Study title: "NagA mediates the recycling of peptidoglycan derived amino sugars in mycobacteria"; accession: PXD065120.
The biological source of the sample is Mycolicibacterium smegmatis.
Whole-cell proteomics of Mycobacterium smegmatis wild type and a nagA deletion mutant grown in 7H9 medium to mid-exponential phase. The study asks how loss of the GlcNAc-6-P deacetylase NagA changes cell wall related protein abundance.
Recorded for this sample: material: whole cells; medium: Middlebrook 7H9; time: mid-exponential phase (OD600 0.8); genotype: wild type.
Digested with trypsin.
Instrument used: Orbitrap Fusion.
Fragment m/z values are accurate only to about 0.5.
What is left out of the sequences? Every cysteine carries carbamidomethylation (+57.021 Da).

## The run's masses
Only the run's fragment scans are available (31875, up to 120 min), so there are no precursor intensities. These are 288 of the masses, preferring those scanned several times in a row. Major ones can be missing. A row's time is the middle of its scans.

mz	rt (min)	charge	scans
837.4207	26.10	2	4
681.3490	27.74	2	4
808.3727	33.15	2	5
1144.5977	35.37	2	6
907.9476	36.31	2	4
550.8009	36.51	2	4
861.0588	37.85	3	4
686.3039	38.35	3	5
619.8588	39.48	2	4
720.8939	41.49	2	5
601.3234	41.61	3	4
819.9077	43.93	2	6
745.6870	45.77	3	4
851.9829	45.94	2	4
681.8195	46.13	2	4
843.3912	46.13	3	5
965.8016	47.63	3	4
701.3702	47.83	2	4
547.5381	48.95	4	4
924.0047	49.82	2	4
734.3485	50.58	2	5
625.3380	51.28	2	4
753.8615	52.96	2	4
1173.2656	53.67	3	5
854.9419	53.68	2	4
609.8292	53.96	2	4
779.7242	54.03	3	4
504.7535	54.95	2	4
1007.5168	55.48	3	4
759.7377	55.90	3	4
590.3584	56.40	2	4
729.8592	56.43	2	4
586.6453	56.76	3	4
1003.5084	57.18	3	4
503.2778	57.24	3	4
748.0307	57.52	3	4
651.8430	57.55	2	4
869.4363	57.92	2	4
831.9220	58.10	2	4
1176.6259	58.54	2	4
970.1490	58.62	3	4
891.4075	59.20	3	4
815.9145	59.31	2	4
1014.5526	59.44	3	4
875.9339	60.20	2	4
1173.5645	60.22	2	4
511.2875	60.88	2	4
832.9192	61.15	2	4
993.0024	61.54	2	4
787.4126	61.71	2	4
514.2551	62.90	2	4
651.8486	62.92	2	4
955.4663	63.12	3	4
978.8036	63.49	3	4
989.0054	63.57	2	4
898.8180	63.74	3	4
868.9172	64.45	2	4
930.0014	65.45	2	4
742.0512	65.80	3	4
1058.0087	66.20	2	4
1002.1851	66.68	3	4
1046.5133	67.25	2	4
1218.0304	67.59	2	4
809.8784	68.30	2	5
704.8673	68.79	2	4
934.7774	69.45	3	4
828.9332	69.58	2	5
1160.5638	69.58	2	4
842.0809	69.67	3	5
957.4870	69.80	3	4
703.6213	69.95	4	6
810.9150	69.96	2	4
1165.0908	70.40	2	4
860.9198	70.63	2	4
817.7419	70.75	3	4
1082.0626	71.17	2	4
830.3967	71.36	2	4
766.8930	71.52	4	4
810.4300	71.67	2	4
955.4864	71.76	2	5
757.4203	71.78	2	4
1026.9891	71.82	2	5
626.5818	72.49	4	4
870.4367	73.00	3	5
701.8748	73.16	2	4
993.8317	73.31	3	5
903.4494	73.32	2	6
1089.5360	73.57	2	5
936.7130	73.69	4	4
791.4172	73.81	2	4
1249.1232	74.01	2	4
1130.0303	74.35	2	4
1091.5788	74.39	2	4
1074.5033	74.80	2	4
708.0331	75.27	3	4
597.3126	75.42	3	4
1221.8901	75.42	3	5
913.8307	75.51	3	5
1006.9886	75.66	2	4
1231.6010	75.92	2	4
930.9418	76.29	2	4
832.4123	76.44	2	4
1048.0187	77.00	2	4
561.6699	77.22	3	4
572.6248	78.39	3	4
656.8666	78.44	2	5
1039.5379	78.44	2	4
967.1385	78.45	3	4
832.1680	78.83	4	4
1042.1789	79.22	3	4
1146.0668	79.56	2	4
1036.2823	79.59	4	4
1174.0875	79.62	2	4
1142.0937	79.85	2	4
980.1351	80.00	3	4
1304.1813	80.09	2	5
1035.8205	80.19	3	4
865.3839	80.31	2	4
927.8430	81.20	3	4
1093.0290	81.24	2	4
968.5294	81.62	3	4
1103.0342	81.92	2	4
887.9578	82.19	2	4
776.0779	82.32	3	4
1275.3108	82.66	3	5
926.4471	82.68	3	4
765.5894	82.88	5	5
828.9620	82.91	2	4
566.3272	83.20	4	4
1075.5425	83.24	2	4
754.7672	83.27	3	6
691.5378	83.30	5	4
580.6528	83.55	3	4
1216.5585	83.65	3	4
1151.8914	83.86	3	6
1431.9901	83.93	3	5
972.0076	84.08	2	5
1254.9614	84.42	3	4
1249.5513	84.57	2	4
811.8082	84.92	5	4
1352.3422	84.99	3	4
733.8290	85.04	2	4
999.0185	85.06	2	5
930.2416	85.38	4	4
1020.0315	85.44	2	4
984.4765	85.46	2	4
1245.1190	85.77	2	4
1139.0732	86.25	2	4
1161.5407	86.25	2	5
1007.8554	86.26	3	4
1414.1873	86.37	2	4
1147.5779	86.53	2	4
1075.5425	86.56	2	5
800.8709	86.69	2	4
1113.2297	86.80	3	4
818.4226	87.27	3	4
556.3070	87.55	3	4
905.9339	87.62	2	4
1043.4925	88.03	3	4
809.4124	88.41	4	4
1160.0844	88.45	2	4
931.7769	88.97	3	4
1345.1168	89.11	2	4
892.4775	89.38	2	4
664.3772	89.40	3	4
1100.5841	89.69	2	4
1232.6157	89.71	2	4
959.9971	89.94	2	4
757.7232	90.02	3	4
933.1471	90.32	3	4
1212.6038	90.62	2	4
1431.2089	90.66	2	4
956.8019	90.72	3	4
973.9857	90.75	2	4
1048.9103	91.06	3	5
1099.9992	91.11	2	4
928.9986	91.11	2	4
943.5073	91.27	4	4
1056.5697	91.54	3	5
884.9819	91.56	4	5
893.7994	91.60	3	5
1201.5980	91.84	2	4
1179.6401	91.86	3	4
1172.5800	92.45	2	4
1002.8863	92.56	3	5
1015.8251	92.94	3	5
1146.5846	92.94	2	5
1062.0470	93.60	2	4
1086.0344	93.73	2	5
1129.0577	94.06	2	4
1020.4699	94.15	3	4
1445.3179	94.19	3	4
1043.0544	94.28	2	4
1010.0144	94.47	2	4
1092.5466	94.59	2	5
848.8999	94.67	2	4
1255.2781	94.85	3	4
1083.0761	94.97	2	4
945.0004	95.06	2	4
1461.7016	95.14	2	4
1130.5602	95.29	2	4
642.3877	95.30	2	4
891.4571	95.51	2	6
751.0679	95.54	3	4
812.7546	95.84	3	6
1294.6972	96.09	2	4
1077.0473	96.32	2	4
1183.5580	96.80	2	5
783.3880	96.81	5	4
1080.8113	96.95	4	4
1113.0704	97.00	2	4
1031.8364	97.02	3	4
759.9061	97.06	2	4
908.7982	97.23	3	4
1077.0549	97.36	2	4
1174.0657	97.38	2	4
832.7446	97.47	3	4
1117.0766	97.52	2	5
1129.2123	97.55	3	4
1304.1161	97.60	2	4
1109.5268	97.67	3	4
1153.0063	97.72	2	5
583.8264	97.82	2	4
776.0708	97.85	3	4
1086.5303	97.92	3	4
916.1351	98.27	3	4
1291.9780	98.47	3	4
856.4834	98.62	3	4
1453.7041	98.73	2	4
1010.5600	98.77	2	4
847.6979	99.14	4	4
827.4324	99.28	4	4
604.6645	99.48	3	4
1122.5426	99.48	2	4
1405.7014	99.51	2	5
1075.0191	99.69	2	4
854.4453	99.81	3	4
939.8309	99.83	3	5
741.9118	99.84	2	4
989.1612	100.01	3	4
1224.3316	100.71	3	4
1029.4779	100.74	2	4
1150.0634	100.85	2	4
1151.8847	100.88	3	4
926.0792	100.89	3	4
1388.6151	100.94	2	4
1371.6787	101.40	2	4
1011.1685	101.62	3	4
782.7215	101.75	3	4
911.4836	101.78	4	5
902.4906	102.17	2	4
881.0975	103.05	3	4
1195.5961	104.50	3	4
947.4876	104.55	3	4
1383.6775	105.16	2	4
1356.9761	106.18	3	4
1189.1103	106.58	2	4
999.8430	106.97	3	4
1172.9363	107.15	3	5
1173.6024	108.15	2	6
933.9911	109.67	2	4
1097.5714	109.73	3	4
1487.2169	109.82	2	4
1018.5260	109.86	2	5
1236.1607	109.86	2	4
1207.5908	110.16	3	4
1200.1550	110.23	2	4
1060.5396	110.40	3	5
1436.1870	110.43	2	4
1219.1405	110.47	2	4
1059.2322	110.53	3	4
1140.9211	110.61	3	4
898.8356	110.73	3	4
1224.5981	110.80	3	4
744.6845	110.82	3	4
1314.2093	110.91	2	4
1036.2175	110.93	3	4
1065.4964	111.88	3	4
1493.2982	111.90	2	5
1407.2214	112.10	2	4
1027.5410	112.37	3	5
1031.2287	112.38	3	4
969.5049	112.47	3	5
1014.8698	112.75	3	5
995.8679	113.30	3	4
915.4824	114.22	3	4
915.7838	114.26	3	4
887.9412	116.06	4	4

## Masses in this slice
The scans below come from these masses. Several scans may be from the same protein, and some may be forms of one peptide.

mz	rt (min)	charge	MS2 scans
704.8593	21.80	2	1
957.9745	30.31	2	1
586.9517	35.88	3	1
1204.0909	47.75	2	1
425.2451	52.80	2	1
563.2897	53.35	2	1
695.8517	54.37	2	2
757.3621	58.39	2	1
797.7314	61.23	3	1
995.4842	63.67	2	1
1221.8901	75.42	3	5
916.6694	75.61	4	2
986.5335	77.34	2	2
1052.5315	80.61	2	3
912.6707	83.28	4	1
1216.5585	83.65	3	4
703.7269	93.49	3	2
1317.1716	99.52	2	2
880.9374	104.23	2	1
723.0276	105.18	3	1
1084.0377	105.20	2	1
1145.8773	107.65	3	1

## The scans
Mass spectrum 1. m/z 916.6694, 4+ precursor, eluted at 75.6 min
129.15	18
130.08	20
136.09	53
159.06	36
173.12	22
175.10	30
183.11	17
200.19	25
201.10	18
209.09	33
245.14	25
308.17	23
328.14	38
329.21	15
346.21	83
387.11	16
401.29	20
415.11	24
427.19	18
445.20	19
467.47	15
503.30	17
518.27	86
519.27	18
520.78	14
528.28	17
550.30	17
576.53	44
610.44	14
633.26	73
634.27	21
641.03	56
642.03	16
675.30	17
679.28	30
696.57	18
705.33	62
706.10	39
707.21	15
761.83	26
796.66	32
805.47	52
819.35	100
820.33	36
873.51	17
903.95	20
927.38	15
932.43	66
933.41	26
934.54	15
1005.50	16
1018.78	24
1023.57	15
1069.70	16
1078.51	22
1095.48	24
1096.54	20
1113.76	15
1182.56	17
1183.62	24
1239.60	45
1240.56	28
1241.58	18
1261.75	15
Explained peaks: y1+ +R at 175.10, y3+ +GN at 346.21, y5+ +GD at 518.27, y6+ +D at 633.26, y7+ +W at 819.35, y8+ +L at 932.43, y9+ +Y at 1095.48, y10+ +S at 1182.56, y11+ +G at 1239.60, b2+ +AH at 209.09, b3+ +V at 308.17, b6+ +FHS at 679.28, b9+ +WSA at 1023.57, b10++ +Q at 576.53, b11++ +E at 641.03, b12++ +E at 705.33, b13++ +I at 761.83, b14++ +S at 805.47, b16++ +PM[Oxidation] at 927.38, b20++ at 1113.76, y3-H2O+ at 328.14, y22-H2O++ at 1183.62, b9-H2O+ at 1005.50, imm. Y at 136.09, imm. W at 159.06, y5+ isotope at 519.27, y6+ isotope at 634.27, y7+ isotope at 820.33, y8+ isotope at 933.41, y9+ isotope at 1096.54, y11+ isotope at 1240.56
Interpretation: AHVFHSWSAQEEISPM[Oxidation]TVTAAQGSYLWDGDGNR [high]
Protein: Adenosylmethionine--8-amino-7-oxononanoate transaminase (MSMEG_2450, A0QV52)

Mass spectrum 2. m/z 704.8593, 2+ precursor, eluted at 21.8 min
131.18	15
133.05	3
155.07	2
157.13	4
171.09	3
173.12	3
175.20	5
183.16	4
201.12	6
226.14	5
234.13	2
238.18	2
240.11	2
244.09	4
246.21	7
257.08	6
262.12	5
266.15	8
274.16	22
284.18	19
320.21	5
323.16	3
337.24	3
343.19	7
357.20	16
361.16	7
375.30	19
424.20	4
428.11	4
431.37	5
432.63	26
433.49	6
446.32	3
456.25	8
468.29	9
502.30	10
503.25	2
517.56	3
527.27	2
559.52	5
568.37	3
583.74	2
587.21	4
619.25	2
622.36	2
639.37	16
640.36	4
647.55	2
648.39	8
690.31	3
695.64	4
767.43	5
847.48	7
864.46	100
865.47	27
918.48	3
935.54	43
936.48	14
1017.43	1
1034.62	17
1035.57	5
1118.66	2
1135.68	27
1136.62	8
Explained peaks: y1+ +R at 175.20, y4+ +NAA at 431.37, y5+ +A at 502.30, y6+ +H at 639.37, y6++ at 320.21, y7+ +Q at 767.43, y8+ +P at 864.46, y8++ at 432.63, y9+ +A at 935.54, y9++ at 468.29, y10+ +V at 1034.62, y11+ +T at 1135.68, y11++ at 568.37, y12++ +C at 648.39, b2+ +LC at 274.16, b3+ +T at 375.30, y1-H2O+ at 157.13, y6-NH3+ at 622.36, y8-NH3+ at 847.48, y9-NH3+ at 918.48, y11-NH3+ at 1118.66, b3-H2O+ at 357.20, b4-H2O+ at 456.25, b5-H2O+ at 527.27, a4+ at 446.32, y5+ isotope at 503.25, y6+ isotope at 640.36, y8+ isotope at 865.47, y9+ isotope at 936.48, y10+ isotope at 1035.57, y11+ isotope at 1136.62
Interpretation: LCTVAPQHANAAR [high]
Protein: Adenosylmethionine--8-amino-7-oxononanoate transaminase (MSMEG_2450, A0QV52)

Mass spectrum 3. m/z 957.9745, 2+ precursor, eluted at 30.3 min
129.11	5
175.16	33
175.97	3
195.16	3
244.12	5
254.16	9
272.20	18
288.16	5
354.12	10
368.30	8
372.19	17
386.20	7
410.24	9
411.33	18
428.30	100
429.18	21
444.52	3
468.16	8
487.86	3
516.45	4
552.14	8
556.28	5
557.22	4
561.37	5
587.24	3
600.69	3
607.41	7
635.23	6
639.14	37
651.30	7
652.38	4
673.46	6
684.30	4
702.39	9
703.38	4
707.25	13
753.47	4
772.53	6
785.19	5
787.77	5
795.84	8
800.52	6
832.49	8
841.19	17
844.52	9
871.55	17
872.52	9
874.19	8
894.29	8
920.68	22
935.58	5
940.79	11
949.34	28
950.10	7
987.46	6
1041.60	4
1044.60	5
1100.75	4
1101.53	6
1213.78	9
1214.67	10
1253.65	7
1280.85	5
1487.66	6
Explained peaks: y1+ +R at 175.16, y3+ +PR at 428.30, y9+ at 1041.60, y11+ +TA at 1213.78, y11++ at 607.41, y15++ at 772.53, y16++ +H at 841.19, b3+ +AYH at 372.19, b4+ +G at 429.18, b6+ +GT at 587.24, b7+ +D at 702.39, b10+ +TAI at 987.46, b11+ +N at 1101.53, b12+ +L at 1214.67, b15+ +TGD at 1487.66, y3-H2O+ at 410.24, b3-H2O+ at 354.12, b5-H2O+ at 468.16, b7-H2O+ at 684.30, y3-NH3+ or b4-H2O+ at 411.33, precursor-H2O++ at 949.34, b7+ isotope at 703.38
Interpretation: AYHGGTDTAINLTGDPRR [high]
Protein: Adenosylmethionine--8-amino-7-oxononanoate transaminase (MSMEG_2450, A0QV52)

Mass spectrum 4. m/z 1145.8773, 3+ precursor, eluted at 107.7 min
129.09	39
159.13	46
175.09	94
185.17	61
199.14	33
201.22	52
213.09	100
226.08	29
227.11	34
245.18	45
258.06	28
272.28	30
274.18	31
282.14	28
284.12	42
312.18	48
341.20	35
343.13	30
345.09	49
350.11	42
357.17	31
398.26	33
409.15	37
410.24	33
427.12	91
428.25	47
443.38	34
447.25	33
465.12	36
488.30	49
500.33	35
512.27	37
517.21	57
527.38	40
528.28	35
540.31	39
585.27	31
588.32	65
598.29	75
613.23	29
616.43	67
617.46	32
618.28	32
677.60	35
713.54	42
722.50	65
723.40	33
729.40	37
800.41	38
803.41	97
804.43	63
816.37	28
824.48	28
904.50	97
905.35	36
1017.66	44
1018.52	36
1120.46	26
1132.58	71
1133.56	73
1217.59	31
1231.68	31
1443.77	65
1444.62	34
Explained peaks: y1+ +R at 175.09, y2+ +V at 274.18, y4+ +LT at 488.30, y7+ +GEE at 803.41, y8+ +T at 904.50, y9+ +L at 1017.66, y10+ +D at 1132.58, y11+ +V at 1231.68, y13+ +PD at 1443.77, y13++ at 722.50, b2+ +AS at 159.13, b4+ +AD at 345.09, b6+ +TA at 517.21, b8+ +VI at 729.40, b12+ at 1217.59, b7-H2O+ at 598.29, a9+ at 816.37, b7+ or y11++ at 616.43, y7+ isotope at 804.43, y8+ isotope at 905.35, y13+ isotope at 1444.62
Interpretation: ASADTAVIDEDEVVDSFDLPDVDLTGEELTVR [high]
Protein: dUTPase (MSMEI_5183, I7G7C4)

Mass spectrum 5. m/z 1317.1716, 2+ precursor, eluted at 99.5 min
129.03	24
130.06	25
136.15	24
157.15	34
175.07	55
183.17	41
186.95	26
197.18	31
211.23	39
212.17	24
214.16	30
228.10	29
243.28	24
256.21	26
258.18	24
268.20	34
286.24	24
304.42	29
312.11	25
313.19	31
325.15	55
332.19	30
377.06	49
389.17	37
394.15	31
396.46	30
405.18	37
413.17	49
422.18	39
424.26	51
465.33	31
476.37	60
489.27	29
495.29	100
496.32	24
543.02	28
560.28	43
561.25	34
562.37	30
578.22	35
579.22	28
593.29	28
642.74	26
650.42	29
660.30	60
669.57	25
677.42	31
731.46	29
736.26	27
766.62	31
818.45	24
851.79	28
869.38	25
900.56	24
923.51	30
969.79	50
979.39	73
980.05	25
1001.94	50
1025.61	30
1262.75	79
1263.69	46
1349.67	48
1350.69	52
Explained peaks: y1+ +R at 175.07, y2+ +H at 312.11, y7+ at 923.51, y10+ +PEI at 1262.75, y11+ +S at 1349.67, y18++ at 979.39, b2+ +GV at 157.15, b6+ at 578.22, b7+ +V at 677.42, b6-H2O+ at 560.28, b7-NH3+ at 660.30, b9-H2O+ at 869.38, a2+ at 129.03, a3+ at 243.28, imm. Y at 136.15, y10+ isotope at 1263.69
Interpretation: GVNSGYVPLGGVAISPEIYETFAHR [fairly high]
Protein: Adenosylmethionine--8-amino-7-oxononanoate transaminase (MSMEG_2450, A0QV52)

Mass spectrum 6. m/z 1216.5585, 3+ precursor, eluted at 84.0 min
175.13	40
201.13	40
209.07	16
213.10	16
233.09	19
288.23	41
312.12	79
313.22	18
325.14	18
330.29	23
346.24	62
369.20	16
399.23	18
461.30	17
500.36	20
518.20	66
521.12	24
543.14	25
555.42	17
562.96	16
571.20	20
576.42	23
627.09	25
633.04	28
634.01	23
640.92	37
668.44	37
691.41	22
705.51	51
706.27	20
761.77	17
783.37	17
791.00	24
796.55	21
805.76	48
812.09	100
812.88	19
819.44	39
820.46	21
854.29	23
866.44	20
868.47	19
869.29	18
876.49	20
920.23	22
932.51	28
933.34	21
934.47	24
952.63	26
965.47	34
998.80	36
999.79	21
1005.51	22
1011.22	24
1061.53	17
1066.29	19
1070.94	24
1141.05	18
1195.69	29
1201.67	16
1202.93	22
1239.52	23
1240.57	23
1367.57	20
Compared with scan 1, the neutral mass is about 15.99 Da lighter. The peaks in common include that scan's b11++, b12++, y1+, y3+, y5+, y7+, y8+ and y11+.
Explained peaks: y1+ +R at 175.13, y3+ +GN at 346.24, y4+ +D at 461.30, y5+ +G at 518.20, y7+ +WD at 819.44, y8+ +L at 932.51, y11+ +GSY at 1239.52, y12+ +Q at 1367.57, b2+ +AH at 209.07, b8+ at 952.63, b10++ +AQ at 576.42, b11++ +E at 640.92, b12++ +E at 705.51, b21++ at 1141.05, y5-H2O+ at 500.36, b8-H2O+ at 934.47, b9-H2O+ at 1005.51, b14++ or y15++ at 805.76, y7+ isotope at 820.46, y8+ isotope at 933.34
Interpretation: AHVFHSWSAQEEISPMTVTAAQGSYLWDGDGNR [high]
Protein: Adenosylmethionine--8-amino-7-oxononanoate transaminase (MSMEG_2450, A0QV52)

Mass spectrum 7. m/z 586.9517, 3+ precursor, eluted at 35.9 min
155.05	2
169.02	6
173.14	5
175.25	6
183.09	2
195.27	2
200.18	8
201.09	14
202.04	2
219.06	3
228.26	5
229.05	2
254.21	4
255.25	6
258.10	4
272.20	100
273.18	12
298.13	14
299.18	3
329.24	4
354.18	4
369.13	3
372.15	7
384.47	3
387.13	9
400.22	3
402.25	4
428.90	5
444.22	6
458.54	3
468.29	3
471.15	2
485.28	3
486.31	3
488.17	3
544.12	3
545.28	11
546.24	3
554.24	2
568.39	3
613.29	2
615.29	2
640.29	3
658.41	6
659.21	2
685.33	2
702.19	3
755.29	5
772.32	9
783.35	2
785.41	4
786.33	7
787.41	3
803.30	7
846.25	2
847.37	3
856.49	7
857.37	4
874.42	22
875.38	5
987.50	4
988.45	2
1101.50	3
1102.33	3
Against scan 3, the neutral mass is about 156.10 Da lighter. Recurring here: scan 3's b3+, b7+, b10+, b11+ and y1+. Shifted by that mass: scan 3's y3+ to 272.20 (y2+ here).
Explained peaks: y1+ +R at 175.25, y2+ +P at 272.20, y3+ +D at 387.13, y4+ +G at 444.22, y5+ +T at 545.28, y7+ +NL at 772.32, b3+ +AYH at 372.15, b5+ +GG at 486.31, b7+ +TD at 702.19, b8+ +T at 803.30, b8++ at 402.25, b9+ +A at 874.42, b10+ +I at 987.50, b11+ +N at 1101.50, y6-H2O+ at 640.29, b3-H2O+ at 354.18, b5-H2O+ at 468.29, y5+ isotope at 546.24, b9+ isotope at 875.38, b10+ isotope at 988.45
Interpretation: AYHGGTDTAINLTGDPR [high]
Protein: Adenosylmethionine--8-amino-7-oxononanoate transaminase (MSMEG_2450, A0QV52)

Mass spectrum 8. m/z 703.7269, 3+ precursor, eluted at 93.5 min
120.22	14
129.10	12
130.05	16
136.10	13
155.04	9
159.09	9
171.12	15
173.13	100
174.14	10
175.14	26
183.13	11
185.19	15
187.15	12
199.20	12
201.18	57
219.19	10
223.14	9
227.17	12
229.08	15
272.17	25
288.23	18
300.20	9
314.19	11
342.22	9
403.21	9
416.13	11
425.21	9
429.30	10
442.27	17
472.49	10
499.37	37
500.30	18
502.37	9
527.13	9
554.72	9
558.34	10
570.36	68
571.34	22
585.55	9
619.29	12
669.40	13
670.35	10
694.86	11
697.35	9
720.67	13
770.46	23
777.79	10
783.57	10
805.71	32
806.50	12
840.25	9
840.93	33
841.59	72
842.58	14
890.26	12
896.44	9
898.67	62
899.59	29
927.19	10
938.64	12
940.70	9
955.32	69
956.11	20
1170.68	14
Explained peaks: y1+ +R at 175.14, y2+ +L at 288.23, y4+ +PG at 442.27, y5+ +G at 499.37, y6+ +A at 570.36, y7+ +V at 669.40, y8+ +T at 770.46, y9+ +A at 841.59, y10+ +V at 940.70, y12+ +DD at 1170.68, y14++ +LR at 720.67, y16++ +GL at 805.71, y17++ +A at 840.93, y18++ +D at 898.67, y19++ +L at 955.32, b2+ +SL at 201.18, b3+ +L at 314.19, b4+ +D at 429.30, b8+ at 783.57, b11++ +RDD at 585.55, b2-H2O+ at 183.13, a2+ at 173.13, y6+ isotope at 571.34, y9+ isotope at 842.58
Interpretation: SLLDAGLLRDDVATVAGPGLR [high]
Protein: Phosphogluconate dehydratase (edd, A0QP89)

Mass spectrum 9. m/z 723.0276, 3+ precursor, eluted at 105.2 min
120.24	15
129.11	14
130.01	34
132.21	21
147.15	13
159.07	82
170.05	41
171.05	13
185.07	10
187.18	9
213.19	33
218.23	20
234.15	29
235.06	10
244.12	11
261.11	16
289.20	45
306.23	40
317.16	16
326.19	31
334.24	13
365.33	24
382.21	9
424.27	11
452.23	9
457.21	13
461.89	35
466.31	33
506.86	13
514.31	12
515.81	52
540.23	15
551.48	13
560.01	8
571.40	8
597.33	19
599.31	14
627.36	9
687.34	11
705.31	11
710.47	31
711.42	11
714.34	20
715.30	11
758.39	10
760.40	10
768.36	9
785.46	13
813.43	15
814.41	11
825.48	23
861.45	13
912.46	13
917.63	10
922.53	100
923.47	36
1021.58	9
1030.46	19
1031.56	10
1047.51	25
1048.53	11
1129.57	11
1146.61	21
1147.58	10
Explained peaks: y1+ +K at 147.15, y2+ +A at 218.23, y3+ +F at 365.33, y4+ +T at 466.31, y5+ +M at 597.33, y6+ +L at 710.47, y7+ +D at 825.48, y8+ +P at 922.53, y8++ at 461.89, y9+ +V at 1021.58, y13++ at 760.40, y16++ +SIN at 917.63, b2+ +WF at 334.24, b6+ at 785.46, b8+ +FD at 1047.51, b9+ +V at 1146.61, y1-H2O+ at 129.11, b6-NH3+ at 768.36, b8-NH3+ at 1030.46, a2+ at 306.23, imm. F at 120.24, imm. W at 159.07, y6+ isotope at 711.42, y8+ isotope at 923.47, b8-NH3+ isotope at 1031.56, b8+ isotope at 1048.53, b9+ isotope at 1147.58
Interpretation: WFSINHFDVVPDLMTFAK [high]
Protein: Adenosylmethionine--8-amino-7-oxononanoate transaminase (MSMEG_2450, A0QV52)

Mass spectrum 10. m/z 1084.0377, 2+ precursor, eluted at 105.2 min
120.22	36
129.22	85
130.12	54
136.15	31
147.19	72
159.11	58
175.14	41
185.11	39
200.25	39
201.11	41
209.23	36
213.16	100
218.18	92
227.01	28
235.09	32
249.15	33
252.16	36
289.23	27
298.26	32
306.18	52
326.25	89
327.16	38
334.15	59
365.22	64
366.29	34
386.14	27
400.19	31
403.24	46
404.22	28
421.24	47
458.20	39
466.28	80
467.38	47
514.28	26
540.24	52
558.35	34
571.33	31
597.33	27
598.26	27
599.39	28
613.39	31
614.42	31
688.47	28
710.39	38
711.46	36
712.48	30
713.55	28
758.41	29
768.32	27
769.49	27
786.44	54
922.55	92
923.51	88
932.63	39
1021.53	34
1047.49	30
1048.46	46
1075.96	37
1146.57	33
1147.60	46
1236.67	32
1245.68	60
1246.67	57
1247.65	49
The same neutral mass as scan 9, at another charge and at about the same time. Recurring here: that scan's y1+, y2+, y3+, y4+, y5+, y6+, y8+ and y9+.
Explained peaks: y1+ +K at 147.19, y2+ +A at 218.18, y3+ +F at 365.22, y4+ +T at 466.28, y5+ +M at 597.33, y6+ +L at 710.39, y8+ +PD at 922.55, y9+ +V at 1021.53, b2+ +WF at 334.15, b3+ +S at 421.24, b8+ at 1047.49, b9+ +V at 1146.57, b10+ +V at 1245.68, b3-H2O+ at 403.24, b6-NH3+ at 768.32, a2+ at 306.18, imm. F at 120.22, b10+ isotope at 1246.67
Interpretation: WFSINHFDVVPDLMTFAK [high]
Protein: Adenosylmethionine--8-amino-7-oxononanoate transaminase (MSMEG_2450, A0QV52)

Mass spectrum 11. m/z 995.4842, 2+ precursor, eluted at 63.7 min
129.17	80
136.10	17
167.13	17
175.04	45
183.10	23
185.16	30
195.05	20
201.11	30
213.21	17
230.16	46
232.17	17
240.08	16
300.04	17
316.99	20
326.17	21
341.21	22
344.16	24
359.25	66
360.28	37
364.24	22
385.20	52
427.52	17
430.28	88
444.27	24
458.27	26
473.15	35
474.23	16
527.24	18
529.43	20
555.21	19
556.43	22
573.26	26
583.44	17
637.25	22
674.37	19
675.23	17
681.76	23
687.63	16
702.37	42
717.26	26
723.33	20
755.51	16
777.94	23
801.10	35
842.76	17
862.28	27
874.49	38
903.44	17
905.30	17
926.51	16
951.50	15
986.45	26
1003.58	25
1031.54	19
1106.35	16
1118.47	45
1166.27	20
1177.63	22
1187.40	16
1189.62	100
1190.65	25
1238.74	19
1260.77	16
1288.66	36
Explained peaks: y1+ +R at 175.04, y4+ +LAA at 430.28, y6+ +ED at 674.37, y8+ +SL at 874.49, y9+ +E at 1003.58, y10+ +D at 1118.47, y11+ +A at 1189.62, y12+ +V at 1288.66, b2+ +TK at 230.16, b3+ +E at 359.25, b4+ +V at 458.27, b5+ +D at 573.26, b6+ +E at 702.37, b13++ at 723.33, b2-NH3+ at 213.21, b3-H2O+ at 341.21, b5-H2O+ at 555.21, y11+ isotope at 1190.65
Interpretation: TKEVDEVADESLEDLAAR [high]
Protein: dUTPase (MSMEI_5183, I7G7C4)

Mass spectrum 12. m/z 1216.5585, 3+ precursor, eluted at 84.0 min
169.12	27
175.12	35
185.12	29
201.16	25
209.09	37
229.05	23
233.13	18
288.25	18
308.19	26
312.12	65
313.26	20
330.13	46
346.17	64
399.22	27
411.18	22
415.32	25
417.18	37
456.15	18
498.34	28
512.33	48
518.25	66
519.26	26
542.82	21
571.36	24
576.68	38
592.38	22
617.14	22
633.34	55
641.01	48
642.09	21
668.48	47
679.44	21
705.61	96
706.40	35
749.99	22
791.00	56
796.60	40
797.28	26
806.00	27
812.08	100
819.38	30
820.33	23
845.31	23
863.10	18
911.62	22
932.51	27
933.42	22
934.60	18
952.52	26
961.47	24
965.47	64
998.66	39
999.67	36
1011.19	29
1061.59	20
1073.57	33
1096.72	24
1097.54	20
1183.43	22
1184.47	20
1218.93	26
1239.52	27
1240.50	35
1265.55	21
The same precursor as scan 6 and at about the same time. The peaks in common include that scan's b11++, b12++, y1+, y3+, y5+, y7+, y8+ and y11+.
Explained peaks: y1+ +R at 175.12, y3+ +GN at 346.17, y5+ +GD at 518.25, y6+ +D at 633.34, y7+ +W at 819.38, y8+ +L at 932.51, y11+ +GSY at 1239.52, b2+ +AH at 209.09, b3+ +V at 308.19, b5+ +FH at 592.38, b6+ +S at 679.44, b8+ +WS at 952.52, b9++ +A at 512.33, b11++ +QE at 641.01, b12++ +E at 705.61, b20-H2O++ at 1096.72, y5+ isotope at 519.26
Interpretation: AHVFHSWSAQEEISPMTVTAAQGSYLWDGDGNR [high]
Protein: Adenosylmethionine--8-amino-7-oxononanoate transaminase (MSMEG_2450, A0QV52)

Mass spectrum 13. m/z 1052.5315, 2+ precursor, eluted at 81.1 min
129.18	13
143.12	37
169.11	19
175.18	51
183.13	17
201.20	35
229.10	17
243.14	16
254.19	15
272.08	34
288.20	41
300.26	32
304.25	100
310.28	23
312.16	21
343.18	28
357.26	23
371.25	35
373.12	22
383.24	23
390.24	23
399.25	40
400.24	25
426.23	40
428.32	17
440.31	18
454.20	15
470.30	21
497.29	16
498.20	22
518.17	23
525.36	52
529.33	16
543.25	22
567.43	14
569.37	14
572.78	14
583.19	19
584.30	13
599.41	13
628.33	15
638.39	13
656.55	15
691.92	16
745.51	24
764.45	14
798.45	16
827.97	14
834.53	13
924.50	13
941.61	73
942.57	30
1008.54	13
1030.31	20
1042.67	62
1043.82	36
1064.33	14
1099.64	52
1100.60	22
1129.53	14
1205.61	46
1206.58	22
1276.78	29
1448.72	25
Explained peaks: y1+ +R at 175.18, y2+ +E at 304.25, y4+ +VD at 518.17, y7+ +GAV at 745.51, y9+ +PV at 941.61, y10+ +T at 1042.67, y11+ +Y at 1205.61, y12+ +A at 1276.78, y14+ +GD at 1448.72, b2+ +AA at 143.12, b3+ +E at 272.08, b4+ +V at 371.25, b6+ +TA at 543.25, b7+ +L at 656.55, y5-H2O+ at 599.41, y9-NH3+ at 924.50, b3-H2O+ at 254.19, b5-H2O+ at 454.20, b6-H2O+ at 525.36, b7-H2O+ at 638.39, a4+ at 343.18, a7+ at 628.33, y9+ isotope at 942.57, y11+ isotope at 1206.58
Interpretation: AAEVTALGDAYTPVGAVVDER [high]
Protein: Phosphogluconate dehydratase (edd, A0QP89)

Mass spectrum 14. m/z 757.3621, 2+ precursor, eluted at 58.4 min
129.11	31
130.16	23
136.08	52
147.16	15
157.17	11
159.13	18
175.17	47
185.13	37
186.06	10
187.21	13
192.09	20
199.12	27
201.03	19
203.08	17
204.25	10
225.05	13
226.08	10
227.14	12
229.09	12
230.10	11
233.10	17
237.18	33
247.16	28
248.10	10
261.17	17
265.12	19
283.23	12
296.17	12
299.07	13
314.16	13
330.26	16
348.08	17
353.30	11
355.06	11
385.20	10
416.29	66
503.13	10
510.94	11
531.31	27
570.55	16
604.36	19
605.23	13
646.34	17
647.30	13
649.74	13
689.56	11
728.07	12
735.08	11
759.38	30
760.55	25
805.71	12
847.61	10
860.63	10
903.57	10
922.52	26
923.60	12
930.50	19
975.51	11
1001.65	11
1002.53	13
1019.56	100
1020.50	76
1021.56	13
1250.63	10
Explained peaks: y1+ +R at 175.17, y4+ +GAL at 416.29, y5+ +D at 531.31, y6+ +D at 646.34, y7+ +L at 759.38, y8+ +Y at 922.52, y9+ +P at 1019.56, b2+ +YT at 265.12, y1-H2O+ at 157.17, y9-NH3+ at 1002.53, b2-H2O+ at 247.16, b3-H2O+ at 348.08, a2+ at 237.18, y8+ isotope at 923.60, y9+ isotope at 1020.50
Interpretation: YTTEPYLDDGALR [high]
Protein: Phosphogluconate dehydratase (edd, A0QP89)

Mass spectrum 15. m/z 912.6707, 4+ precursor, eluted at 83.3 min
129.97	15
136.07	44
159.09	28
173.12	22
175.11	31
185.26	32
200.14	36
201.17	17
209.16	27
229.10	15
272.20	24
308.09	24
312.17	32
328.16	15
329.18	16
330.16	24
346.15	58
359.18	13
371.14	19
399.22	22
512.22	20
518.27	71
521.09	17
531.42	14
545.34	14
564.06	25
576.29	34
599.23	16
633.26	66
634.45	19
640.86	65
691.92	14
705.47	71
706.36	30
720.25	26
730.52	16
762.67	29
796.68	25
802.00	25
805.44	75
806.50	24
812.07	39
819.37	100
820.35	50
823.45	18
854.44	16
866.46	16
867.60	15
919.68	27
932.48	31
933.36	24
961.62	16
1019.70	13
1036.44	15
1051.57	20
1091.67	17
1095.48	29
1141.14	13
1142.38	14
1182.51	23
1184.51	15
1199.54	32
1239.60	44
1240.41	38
Same neutral mass as scan 6, at another charge. The peaks in common include that scan's b12++, b21++, y1+, y3+, y5+, y7+, y8+ and y11+.
Explained peaks: y1+ +R at 175.11, y3+ +GN at 346.15, y5+ +GD at 518.27, y6+ +D at 633.26, y7+ +W at 819.37, y8+ +L at 932.48, y9+ +Y at 1095.48, y10+ +S at 1182.51, y11+ +G at 1239.60, y22++ at 1184.51, b2+ +AH at 209.16, b9++ at 512.22, b10++ +Q at 576.29, b11++ +E at 640.86, b12++ +E at 705.47, b14++ +IS at 805.44, b16++ +PM at 919.68, b18++ +TV at 1019.70, b21++ +TAA at 1141.14, y2-NH3+ at 272.20, y3-H2O+ at 328.16, y3-NH3+ at 329.18, imm. Y at 136.07, imm. W at 159.09, y6+ isotope at 634.45, y7+ isotope at 820.35, y11+ isotope at 1240.41
Interpretation: AHVFHSWSAQEEISPMTVTAAQGSYLWDGDGNR [high]
Protein: Adenosylmethionine--8-amino-7-oxononanoate transaminase (MSMEG_2450, A0QV52)

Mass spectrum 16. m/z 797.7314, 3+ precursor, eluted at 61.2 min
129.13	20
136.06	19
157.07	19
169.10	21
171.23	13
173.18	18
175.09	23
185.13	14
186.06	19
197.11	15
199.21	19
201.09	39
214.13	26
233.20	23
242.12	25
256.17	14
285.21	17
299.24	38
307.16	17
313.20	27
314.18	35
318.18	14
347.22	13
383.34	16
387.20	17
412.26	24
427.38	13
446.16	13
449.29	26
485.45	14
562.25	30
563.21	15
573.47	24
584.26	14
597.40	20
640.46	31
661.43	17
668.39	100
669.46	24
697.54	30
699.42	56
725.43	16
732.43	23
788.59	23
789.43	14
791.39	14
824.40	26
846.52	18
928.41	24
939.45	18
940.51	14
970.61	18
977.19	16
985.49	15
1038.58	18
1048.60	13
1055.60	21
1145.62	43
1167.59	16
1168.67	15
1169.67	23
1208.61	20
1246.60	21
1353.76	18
Explained peaks: y2+ +CK at 307.16, y4+ +AA at 449.29, y5+ +I at 562.25, y6+ +V at 661.43, y7+ +A at 732.43, y8+ +N at 846.52, y10+ +AM at 1048.60, y11++ +P at 573.47, b3+ +TRE at 387.20, b5+ +PL at 597.40, b5++ at 299.24, b6+ +A at 668.39, b7++ +P at 383.34, b8+ +Y at 928.41, b9+ +G at 985.49, b12+ +SSS at 1246.60, y1-H2O+ at 129.13, y11+ or y22++ at 1145.62, imm. Y at 136.06, b6+ isotope at 669.46
Interpretation: TREPLAPYGSSSPAMNAVIAACK [high]
Protein: Adenosylmethionine--8-amino-7-oxononanoate transaminase (MSMEG_2450, A0QV52)

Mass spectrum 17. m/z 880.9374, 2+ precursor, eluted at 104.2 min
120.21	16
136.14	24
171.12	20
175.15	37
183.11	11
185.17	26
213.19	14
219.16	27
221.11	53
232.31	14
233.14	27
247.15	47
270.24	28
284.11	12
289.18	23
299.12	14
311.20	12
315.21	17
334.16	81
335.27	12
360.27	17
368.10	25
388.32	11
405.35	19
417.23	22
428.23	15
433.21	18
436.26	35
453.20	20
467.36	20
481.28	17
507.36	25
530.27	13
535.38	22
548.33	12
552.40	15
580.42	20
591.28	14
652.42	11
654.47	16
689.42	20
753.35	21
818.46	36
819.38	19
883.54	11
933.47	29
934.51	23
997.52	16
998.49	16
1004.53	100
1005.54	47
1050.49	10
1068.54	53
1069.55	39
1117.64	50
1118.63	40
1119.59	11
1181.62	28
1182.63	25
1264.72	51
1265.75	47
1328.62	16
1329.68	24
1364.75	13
Explained peaks: y1+ +R at 175.15, y2+ +G at 232.31, y4+ +GF at 436.26, y5+ +A at 507.36, y6+ +M[Oxidation] at 654.47, y7+ +V at 753.35, y9+ +DE at 997.52, y10+ +A at 1068.54, y11+ +I at 1181.62, y11++ at 591.28, y12+ +F at 1328.62, b2+ +YG at 221.11, b3+ +I at 334.16, b4+ +V at 433.21, b5+ +F at 580.42, y10-H2O+ at 1050.49, b13-H2O+ at 1364.75, a4+ at 405.35, a5+ at 552.40, imm. F at 120.21, y10+ isotope at 1069.55, y11+ isotope at 1182.63
Interpretation: YGIVFIADEVM[Oxidation]AGFGR [high]
Protein: Adenosylmethionine--8-amino-7-oxononanoate transaminase (MSMEG_2450, A0QV52)

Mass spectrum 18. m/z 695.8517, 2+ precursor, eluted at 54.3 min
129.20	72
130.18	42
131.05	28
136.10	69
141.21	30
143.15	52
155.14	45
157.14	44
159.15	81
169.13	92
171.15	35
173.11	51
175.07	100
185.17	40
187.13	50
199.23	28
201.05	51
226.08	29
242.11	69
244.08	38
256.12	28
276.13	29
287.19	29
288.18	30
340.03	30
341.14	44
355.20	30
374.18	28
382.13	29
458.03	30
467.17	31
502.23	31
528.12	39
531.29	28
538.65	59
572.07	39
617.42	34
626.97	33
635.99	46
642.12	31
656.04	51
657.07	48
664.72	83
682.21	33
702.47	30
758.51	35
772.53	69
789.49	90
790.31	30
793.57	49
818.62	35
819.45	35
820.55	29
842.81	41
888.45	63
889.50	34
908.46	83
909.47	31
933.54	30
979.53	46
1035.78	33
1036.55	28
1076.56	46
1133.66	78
Explained peaks: y1+ +R at 175.07, y7+ at 793.57, y8+ +D at 908.46, y9+ +A at 979.53, y10+ +P at 1076.56, y11+ +G at 1133.66, b2+ +AS at 159.15, y1-H2O+ at 157.14, a4+ at 287.19, y8+ isotope at 909.47
Interpretation: ASVGPADEGATIFR [high]
Protein: Phosphogluconate dehydratase (edd, A0QP89)

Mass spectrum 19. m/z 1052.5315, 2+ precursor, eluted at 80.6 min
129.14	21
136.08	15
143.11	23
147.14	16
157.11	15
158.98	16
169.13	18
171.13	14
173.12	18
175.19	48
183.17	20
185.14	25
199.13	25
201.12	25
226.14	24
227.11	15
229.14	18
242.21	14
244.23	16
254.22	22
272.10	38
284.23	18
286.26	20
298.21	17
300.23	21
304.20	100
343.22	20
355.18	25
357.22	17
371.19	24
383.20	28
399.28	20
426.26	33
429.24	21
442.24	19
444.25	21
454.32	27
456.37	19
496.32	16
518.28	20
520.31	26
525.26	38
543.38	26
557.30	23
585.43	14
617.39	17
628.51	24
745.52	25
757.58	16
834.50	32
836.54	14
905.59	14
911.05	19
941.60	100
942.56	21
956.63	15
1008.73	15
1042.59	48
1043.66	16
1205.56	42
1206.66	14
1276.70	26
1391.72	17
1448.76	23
Same precursor as scan 13. Shared peaks include that scan's y2+, y4+, y7+, y9+, y10+, y11+, y12+ and y14+.
Explained peaks: y1+ +R at 175.19, y2+ +E at 304.20, y4+ +VD at 518.28, y5+ +V at 617.39, y7+ +GA at 745.52, y9+ +PV at 941.60, y10+ +T at 1042.59, y11+ +Y at 1205.56, y12+ +A at 1276.70, y13+ +D at 1391.72, y14+ +G at 1448.76, b2+ +AA at 143.11, b3+ +E at 272.10, b4+ +V at 371.19, b6+ +TA at 543.38, y1-H2O+ at 157.11, y2-H2O+ at 286.26, b3-H2O+ at 254.22, b5-H2O+ at 454.32, b6-H2O+ at 525.26, a3+ at 244.23, a4+ at 343.22, a5+ at 444.25, a7+ at 628.51, imm. Y at 136.08, y9+ isotope at 942.56, y11+ isotope at 1206.66
Interpretation: AAEVTALGDAYTPVGAVVDER [high]
Protein: Phosphogluconate dehydratase (edd, A0QP89)

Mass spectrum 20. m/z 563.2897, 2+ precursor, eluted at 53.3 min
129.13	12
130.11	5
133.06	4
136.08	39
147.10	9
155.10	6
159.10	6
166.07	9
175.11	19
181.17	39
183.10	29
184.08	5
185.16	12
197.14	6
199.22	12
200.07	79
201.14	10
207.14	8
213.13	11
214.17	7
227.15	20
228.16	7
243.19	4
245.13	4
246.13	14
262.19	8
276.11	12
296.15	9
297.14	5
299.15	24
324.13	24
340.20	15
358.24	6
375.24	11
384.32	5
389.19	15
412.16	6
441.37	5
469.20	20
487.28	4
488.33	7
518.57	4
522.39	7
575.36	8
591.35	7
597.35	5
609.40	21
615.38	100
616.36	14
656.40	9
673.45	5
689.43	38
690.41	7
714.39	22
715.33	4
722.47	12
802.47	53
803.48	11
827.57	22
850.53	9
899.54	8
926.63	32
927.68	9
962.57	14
Explained peaks: y1+ +R at 175.11, y2+ +S at 262.19, y4+ +LF at 522.39, y5+ +S at 609.40, y6+ +L at 722.47, y7+ +Q at 850.53, b2+ +AG at 129.13, b3+ +M[Oxidation] at 276.11, y2-NH3+ at 245.13, y5-H2O+ at 591.35
Interpretation: AGM[Oxidation]QLSLFSR [fairly high]; else YCINSISLR [very low]
Protein: Phosphogluconate dehydratase (edd, A0QP89)

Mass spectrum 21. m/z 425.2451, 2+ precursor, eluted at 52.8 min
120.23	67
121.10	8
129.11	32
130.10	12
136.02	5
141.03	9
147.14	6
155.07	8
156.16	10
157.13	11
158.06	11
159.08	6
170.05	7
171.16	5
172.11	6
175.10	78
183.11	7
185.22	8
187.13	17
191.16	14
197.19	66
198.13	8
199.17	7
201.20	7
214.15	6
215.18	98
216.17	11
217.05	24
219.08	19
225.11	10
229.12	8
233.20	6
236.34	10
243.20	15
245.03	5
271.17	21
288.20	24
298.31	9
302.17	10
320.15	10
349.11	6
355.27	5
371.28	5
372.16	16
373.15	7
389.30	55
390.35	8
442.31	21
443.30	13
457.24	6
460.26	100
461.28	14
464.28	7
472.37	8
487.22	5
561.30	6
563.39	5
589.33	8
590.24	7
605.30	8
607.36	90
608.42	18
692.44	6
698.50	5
Explained peaks: y1+ +R at 175.10, y2+ +L at 288.20, y3+ +T at 389.30, y4+ +A at 460.26, y5+ +F at 607.36, b2+ +EL at 243.20, y1-H2O+ at 157.13, y1-NH3+ at 158.06, y2-NH3+ at 271.17, y3-H2O+ at 371.28, y4-H2O+ at 442.31, y5-H2O+ at 589.33, b2-H2O+ at 225.11, b3-H2O+ at 372.16, a2+ at 215.18, imm. F at 120.23, y5+ isotope at 608.42
Interpretation: ELFATLR [high]
Protein: Phosphogluconate dehydratase (edd, A0QP89)

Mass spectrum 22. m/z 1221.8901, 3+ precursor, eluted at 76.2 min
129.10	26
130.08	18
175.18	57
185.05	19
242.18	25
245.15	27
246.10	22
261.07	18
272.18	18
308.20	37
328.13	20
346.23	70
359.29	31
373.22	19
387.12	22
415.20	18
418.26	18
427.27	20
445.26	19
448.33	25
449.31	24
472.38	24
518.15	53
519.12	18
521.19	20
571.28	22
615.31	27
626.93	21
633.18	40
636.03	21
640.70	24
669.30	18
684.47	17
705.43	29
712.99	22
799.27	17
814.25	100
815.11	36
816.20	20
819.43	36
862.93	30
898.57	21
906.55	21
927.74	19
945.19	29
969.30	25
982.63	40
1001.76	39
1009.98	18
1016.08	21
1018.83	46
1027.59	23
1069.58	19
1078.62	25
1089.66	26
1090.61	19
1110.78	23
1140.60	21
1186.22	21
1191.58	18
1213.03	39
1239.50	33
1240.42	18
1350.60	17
The same neutral mass as scan 1, in a different charge state. Shared peaks include that scan's b12++, b16++, y1+, y3+, y5+, y6+, y7+ and y11+.
Explained peaks: y1+ +R at 175.18, y3+ +GN at 346.23, y5+ +GD at 518.15, y6+ +D at 633.18, y7+ +W at 819.43, y11+ at 1239.50, y12++ +Q at 684.47, b3+ +AHV at 308.20, b12++ at 705.43, b16++ at 927.74, b18++ +TV at 1027.59, b22++ at 1213.03, y2-NH3+ at 272.18, y3-H2O+ at 328.13, y6-H2O+ at 615.31, y12-NH3+ at 1350.60, a4+ at 427.27, y5+ isotope at 519.12, y11+ isotope at 1240.42
Interpretation: AHVFHSWSAQEEISPM[Oxidation]TVTAAQGSYLWDGDGNR [fairly high]
Protein: Adenosylmethionine--8-amino-7-oxononanoate transaminase (MSMEG_2450, A0QV52)

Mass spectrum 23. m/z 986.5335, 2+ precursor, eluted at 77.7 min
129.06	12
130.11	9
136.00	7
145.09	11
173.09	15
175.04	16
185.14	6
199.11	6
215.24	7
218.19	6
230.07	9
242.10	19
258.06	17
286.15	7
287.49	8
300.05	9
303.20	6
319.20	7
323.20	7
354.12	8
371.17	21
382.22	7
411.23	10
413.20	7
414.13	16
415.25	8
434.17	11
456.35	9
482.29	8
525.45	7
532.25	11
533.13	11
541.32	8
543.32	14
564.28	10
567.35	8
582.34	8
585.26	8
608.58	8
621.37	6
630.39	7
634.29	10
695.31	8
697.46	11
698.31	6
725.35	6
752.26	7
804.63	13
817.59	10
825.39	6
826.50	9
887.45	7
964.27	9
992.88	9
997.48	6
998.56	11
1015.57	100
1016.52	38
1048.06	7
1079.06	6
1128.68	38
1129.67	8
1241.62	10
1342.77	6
Explained peaks: y2+ +AK at 218.19, y3+ +T at 319.20, y4+ +D at 434.17, y6+ +TV at 634.29, y8+ +GL at 804.63, y10+ +PN at 1015.57, y11+ +L at 1128.68, y12+ +L at 1241.62, y12++ at 621.37, y13+ +T at 1342.77, b2+ +TA at 173.09, b3+ +I at 286.15, b4+ +Q at 414.13, b5+ +E at 543.32, b6+ +S at 630.39, y1-H2O+ at 129.06, y10-H2O+ at 997.48, y10-NH3+ at 998.56, b8-H2O+ at 826.50, a2+ at 145.09, a3+ at 258.06, y10+ isotope at 1016.52, y11+ isotope at 1129.67
Interpretation: TAIQESTLLPNGLTVDTAK [high]
Protein: Adenosylmethionine--8-amino-7-oxononanoate transaminase (MSMEG_2450, A0QV52)

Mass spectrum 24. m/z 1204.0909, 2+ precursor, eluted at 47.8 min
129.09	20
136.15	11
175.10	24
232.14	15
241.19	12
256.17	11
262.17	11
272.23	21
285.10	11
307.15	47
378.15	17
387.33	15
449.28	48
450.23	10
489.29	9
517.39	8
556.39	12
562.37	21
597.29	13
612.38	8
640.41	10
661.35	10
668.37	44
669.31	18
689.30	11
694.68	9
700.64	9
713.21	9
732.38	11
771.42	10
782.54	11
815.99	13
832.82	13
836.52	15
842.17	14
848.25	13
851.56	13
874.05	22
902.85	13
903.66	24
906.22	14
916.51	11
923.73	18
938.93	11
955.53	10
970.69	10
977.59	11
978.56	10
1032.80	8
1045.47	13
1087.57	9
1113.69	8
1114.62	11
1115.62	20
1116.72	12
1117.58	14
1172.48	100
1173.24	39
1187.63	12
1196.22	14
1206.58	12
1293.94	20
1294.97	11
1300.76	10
Relative to scan 16, the neutral mass is about 15.99 Da heavier. Shared peaks include that scan's b3+, b5+, b6+, y2+, y4+, y5+, y6+ and y7+.
Explained peaks: y2+ +CK at 307.15, y3+ +A at 378.15, y4+ +A at 449.28, y5+ +I at 562.37, y6+ +V at 661.35, y7+ +A at 732.38, y18++ at 906.22, b3+ +TRE at 387.33, b5+ +PL at 597.29, b6+ +A at 668.37, b17++ at 874.05, y1-H2O+ at 129.09, b2-NH3+ at 241.19, a6+ at 640.41, imm. Y at 136.15, y4+ isotope at 450.23, b6+ isotope at 669.31
Interpretation: TREPLAPYGSSSPAM[Oxidation]NAVIAACK [fairly high]
Protein: Adenosylmethionine--8-amino-7-oxononanoate transaminase (MSMEG_2450, A0QV52)

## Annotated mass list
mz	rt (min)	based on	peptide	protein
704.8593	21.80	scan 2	LCTVAPQHANAAR	Adenosylmethionine--8-amino-7-oxononanoate transaminase (A0QV52)
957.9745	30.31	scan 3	AYHGGTDTAINLTGDPRR	Adenosylmethionine--8-amino-7-oxononanoate transaminase (A0QV52)
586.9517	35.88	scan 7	AYHGGTDTAINLTGDPR	Adenosylmethionine--8-amino-7-oxononanoate transaminase (A0QV52)
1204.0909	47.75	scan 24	TREPLAPYGSSSPAM[Oxidation]NAVIAACK	Adenosylmethionine--8-amino-7-oxononanoate transaminase (A0QV52)
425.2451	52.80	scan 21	ELFATLR	edd
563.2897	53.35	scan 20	AGM[Oxidation]QLSLFSR	edd
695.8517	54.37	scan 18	ASVGPADEGATIFR	edd
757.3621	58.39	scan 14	YTTEPYLDDGALR	edd
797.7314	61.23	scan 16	TREPLAPYGSSSPAMNAVIAACK	Adenosylmethionine--8-amino-7-oxononanoate transaminase (A0QV52)
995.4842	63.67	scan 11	TKEVDEVADESLEDLAAR	dUTPase (I7G7C4)
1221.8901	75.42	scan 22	AHVFHSWSAQEEISPM[Oxidation]TVTAAQGSYLWDGDGNR	Adenosylmethionine--8-amino-7-oxononanoate transaminase (A0QV52)
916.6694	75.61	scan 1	AHVFHSWSAQEEISPM[Oxidation]TVTAAQGSYLWDGDGNR	Adenosylmethionine--8-amino-7-oxononanoate transaminase (A0QV52)
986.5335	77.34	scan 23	TAIQESTLLPNGLTVDTAK	Adenosylmethionine--8-amino-7-oxononanoate transaminase (A0QV52)
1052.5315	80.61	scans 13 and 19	AAEVTALGDAYTPVGAVVDER	edd
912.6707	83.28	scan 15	AHVFHSWSAQEEISPMTVTAAQGSYLWDGDGNR	Adenosylmethionine--8-amino-7-oxononanoate transaminase (A0QV52)
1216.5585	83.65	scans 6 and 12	AHVFHSWSAQEEISPMTVTAAQGSYLWDGDGNR	Adenosylmethionine--8-amino-7-oxononanoate transaminase (A0QV52)
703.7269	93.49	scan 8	SLLDAGLLRDDVATVAGPGLR	edd
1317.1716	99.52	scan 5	GVNSGYVPLGGVAISPEIYETFAHR	Adenosylmethionine--8-amino-7-oxononanoate transaminase (A0QV52)
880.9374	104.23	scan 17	YGIVFIADEVM[Oxidation]AGFGR	Adenosylmethionine--8-amino-7-oxononanoate transaminase (A0QV52)
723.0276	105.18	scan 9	WFSINHFDVVPDLMTFAK	Adenosylmethionine--8-amino-7-oxononanoate transaminase (A0QV52)
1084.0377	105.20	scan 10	WFSINHFDVVPDLMTFAK	Adenosylmethionine--8-amino-7-oxononanoate transaminase (A0QV52)
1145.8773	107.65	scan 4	ASADTAVIDEDEVVDSFDLPDVDLTGEELTVR	dUTPase (I7G7C4)

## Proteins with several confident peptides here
- Scans 1, 2, 3, 5, 6, 7, 9, 10, 12, 15, 16, 17, 22, 23 and 24: 9 peptides of Adenosylmethionine--8-amino-7-oxononanoate transaminase (MSMEG_2450, A0QV52). These scans cover residues 2-20, 32-64, 95-107, 157-174, 257-272, 276-318 and 394-416 of its 461 residues.
- Scans 4 and 11: 2 peptides of dUTPase (MSMEI_5183, I7G7C4). These scans cover residues 12-29 and 31-62 of its 99 residues.
- Scans 8, 13, 14, 18, 19, 20 and 21: 6 peptides of Phosphogluconate dehydratase (edd, A0QP89). These scans cover residues 123-132, 268-288, 362-382, 384-396 and 586-606 of its 609 residues.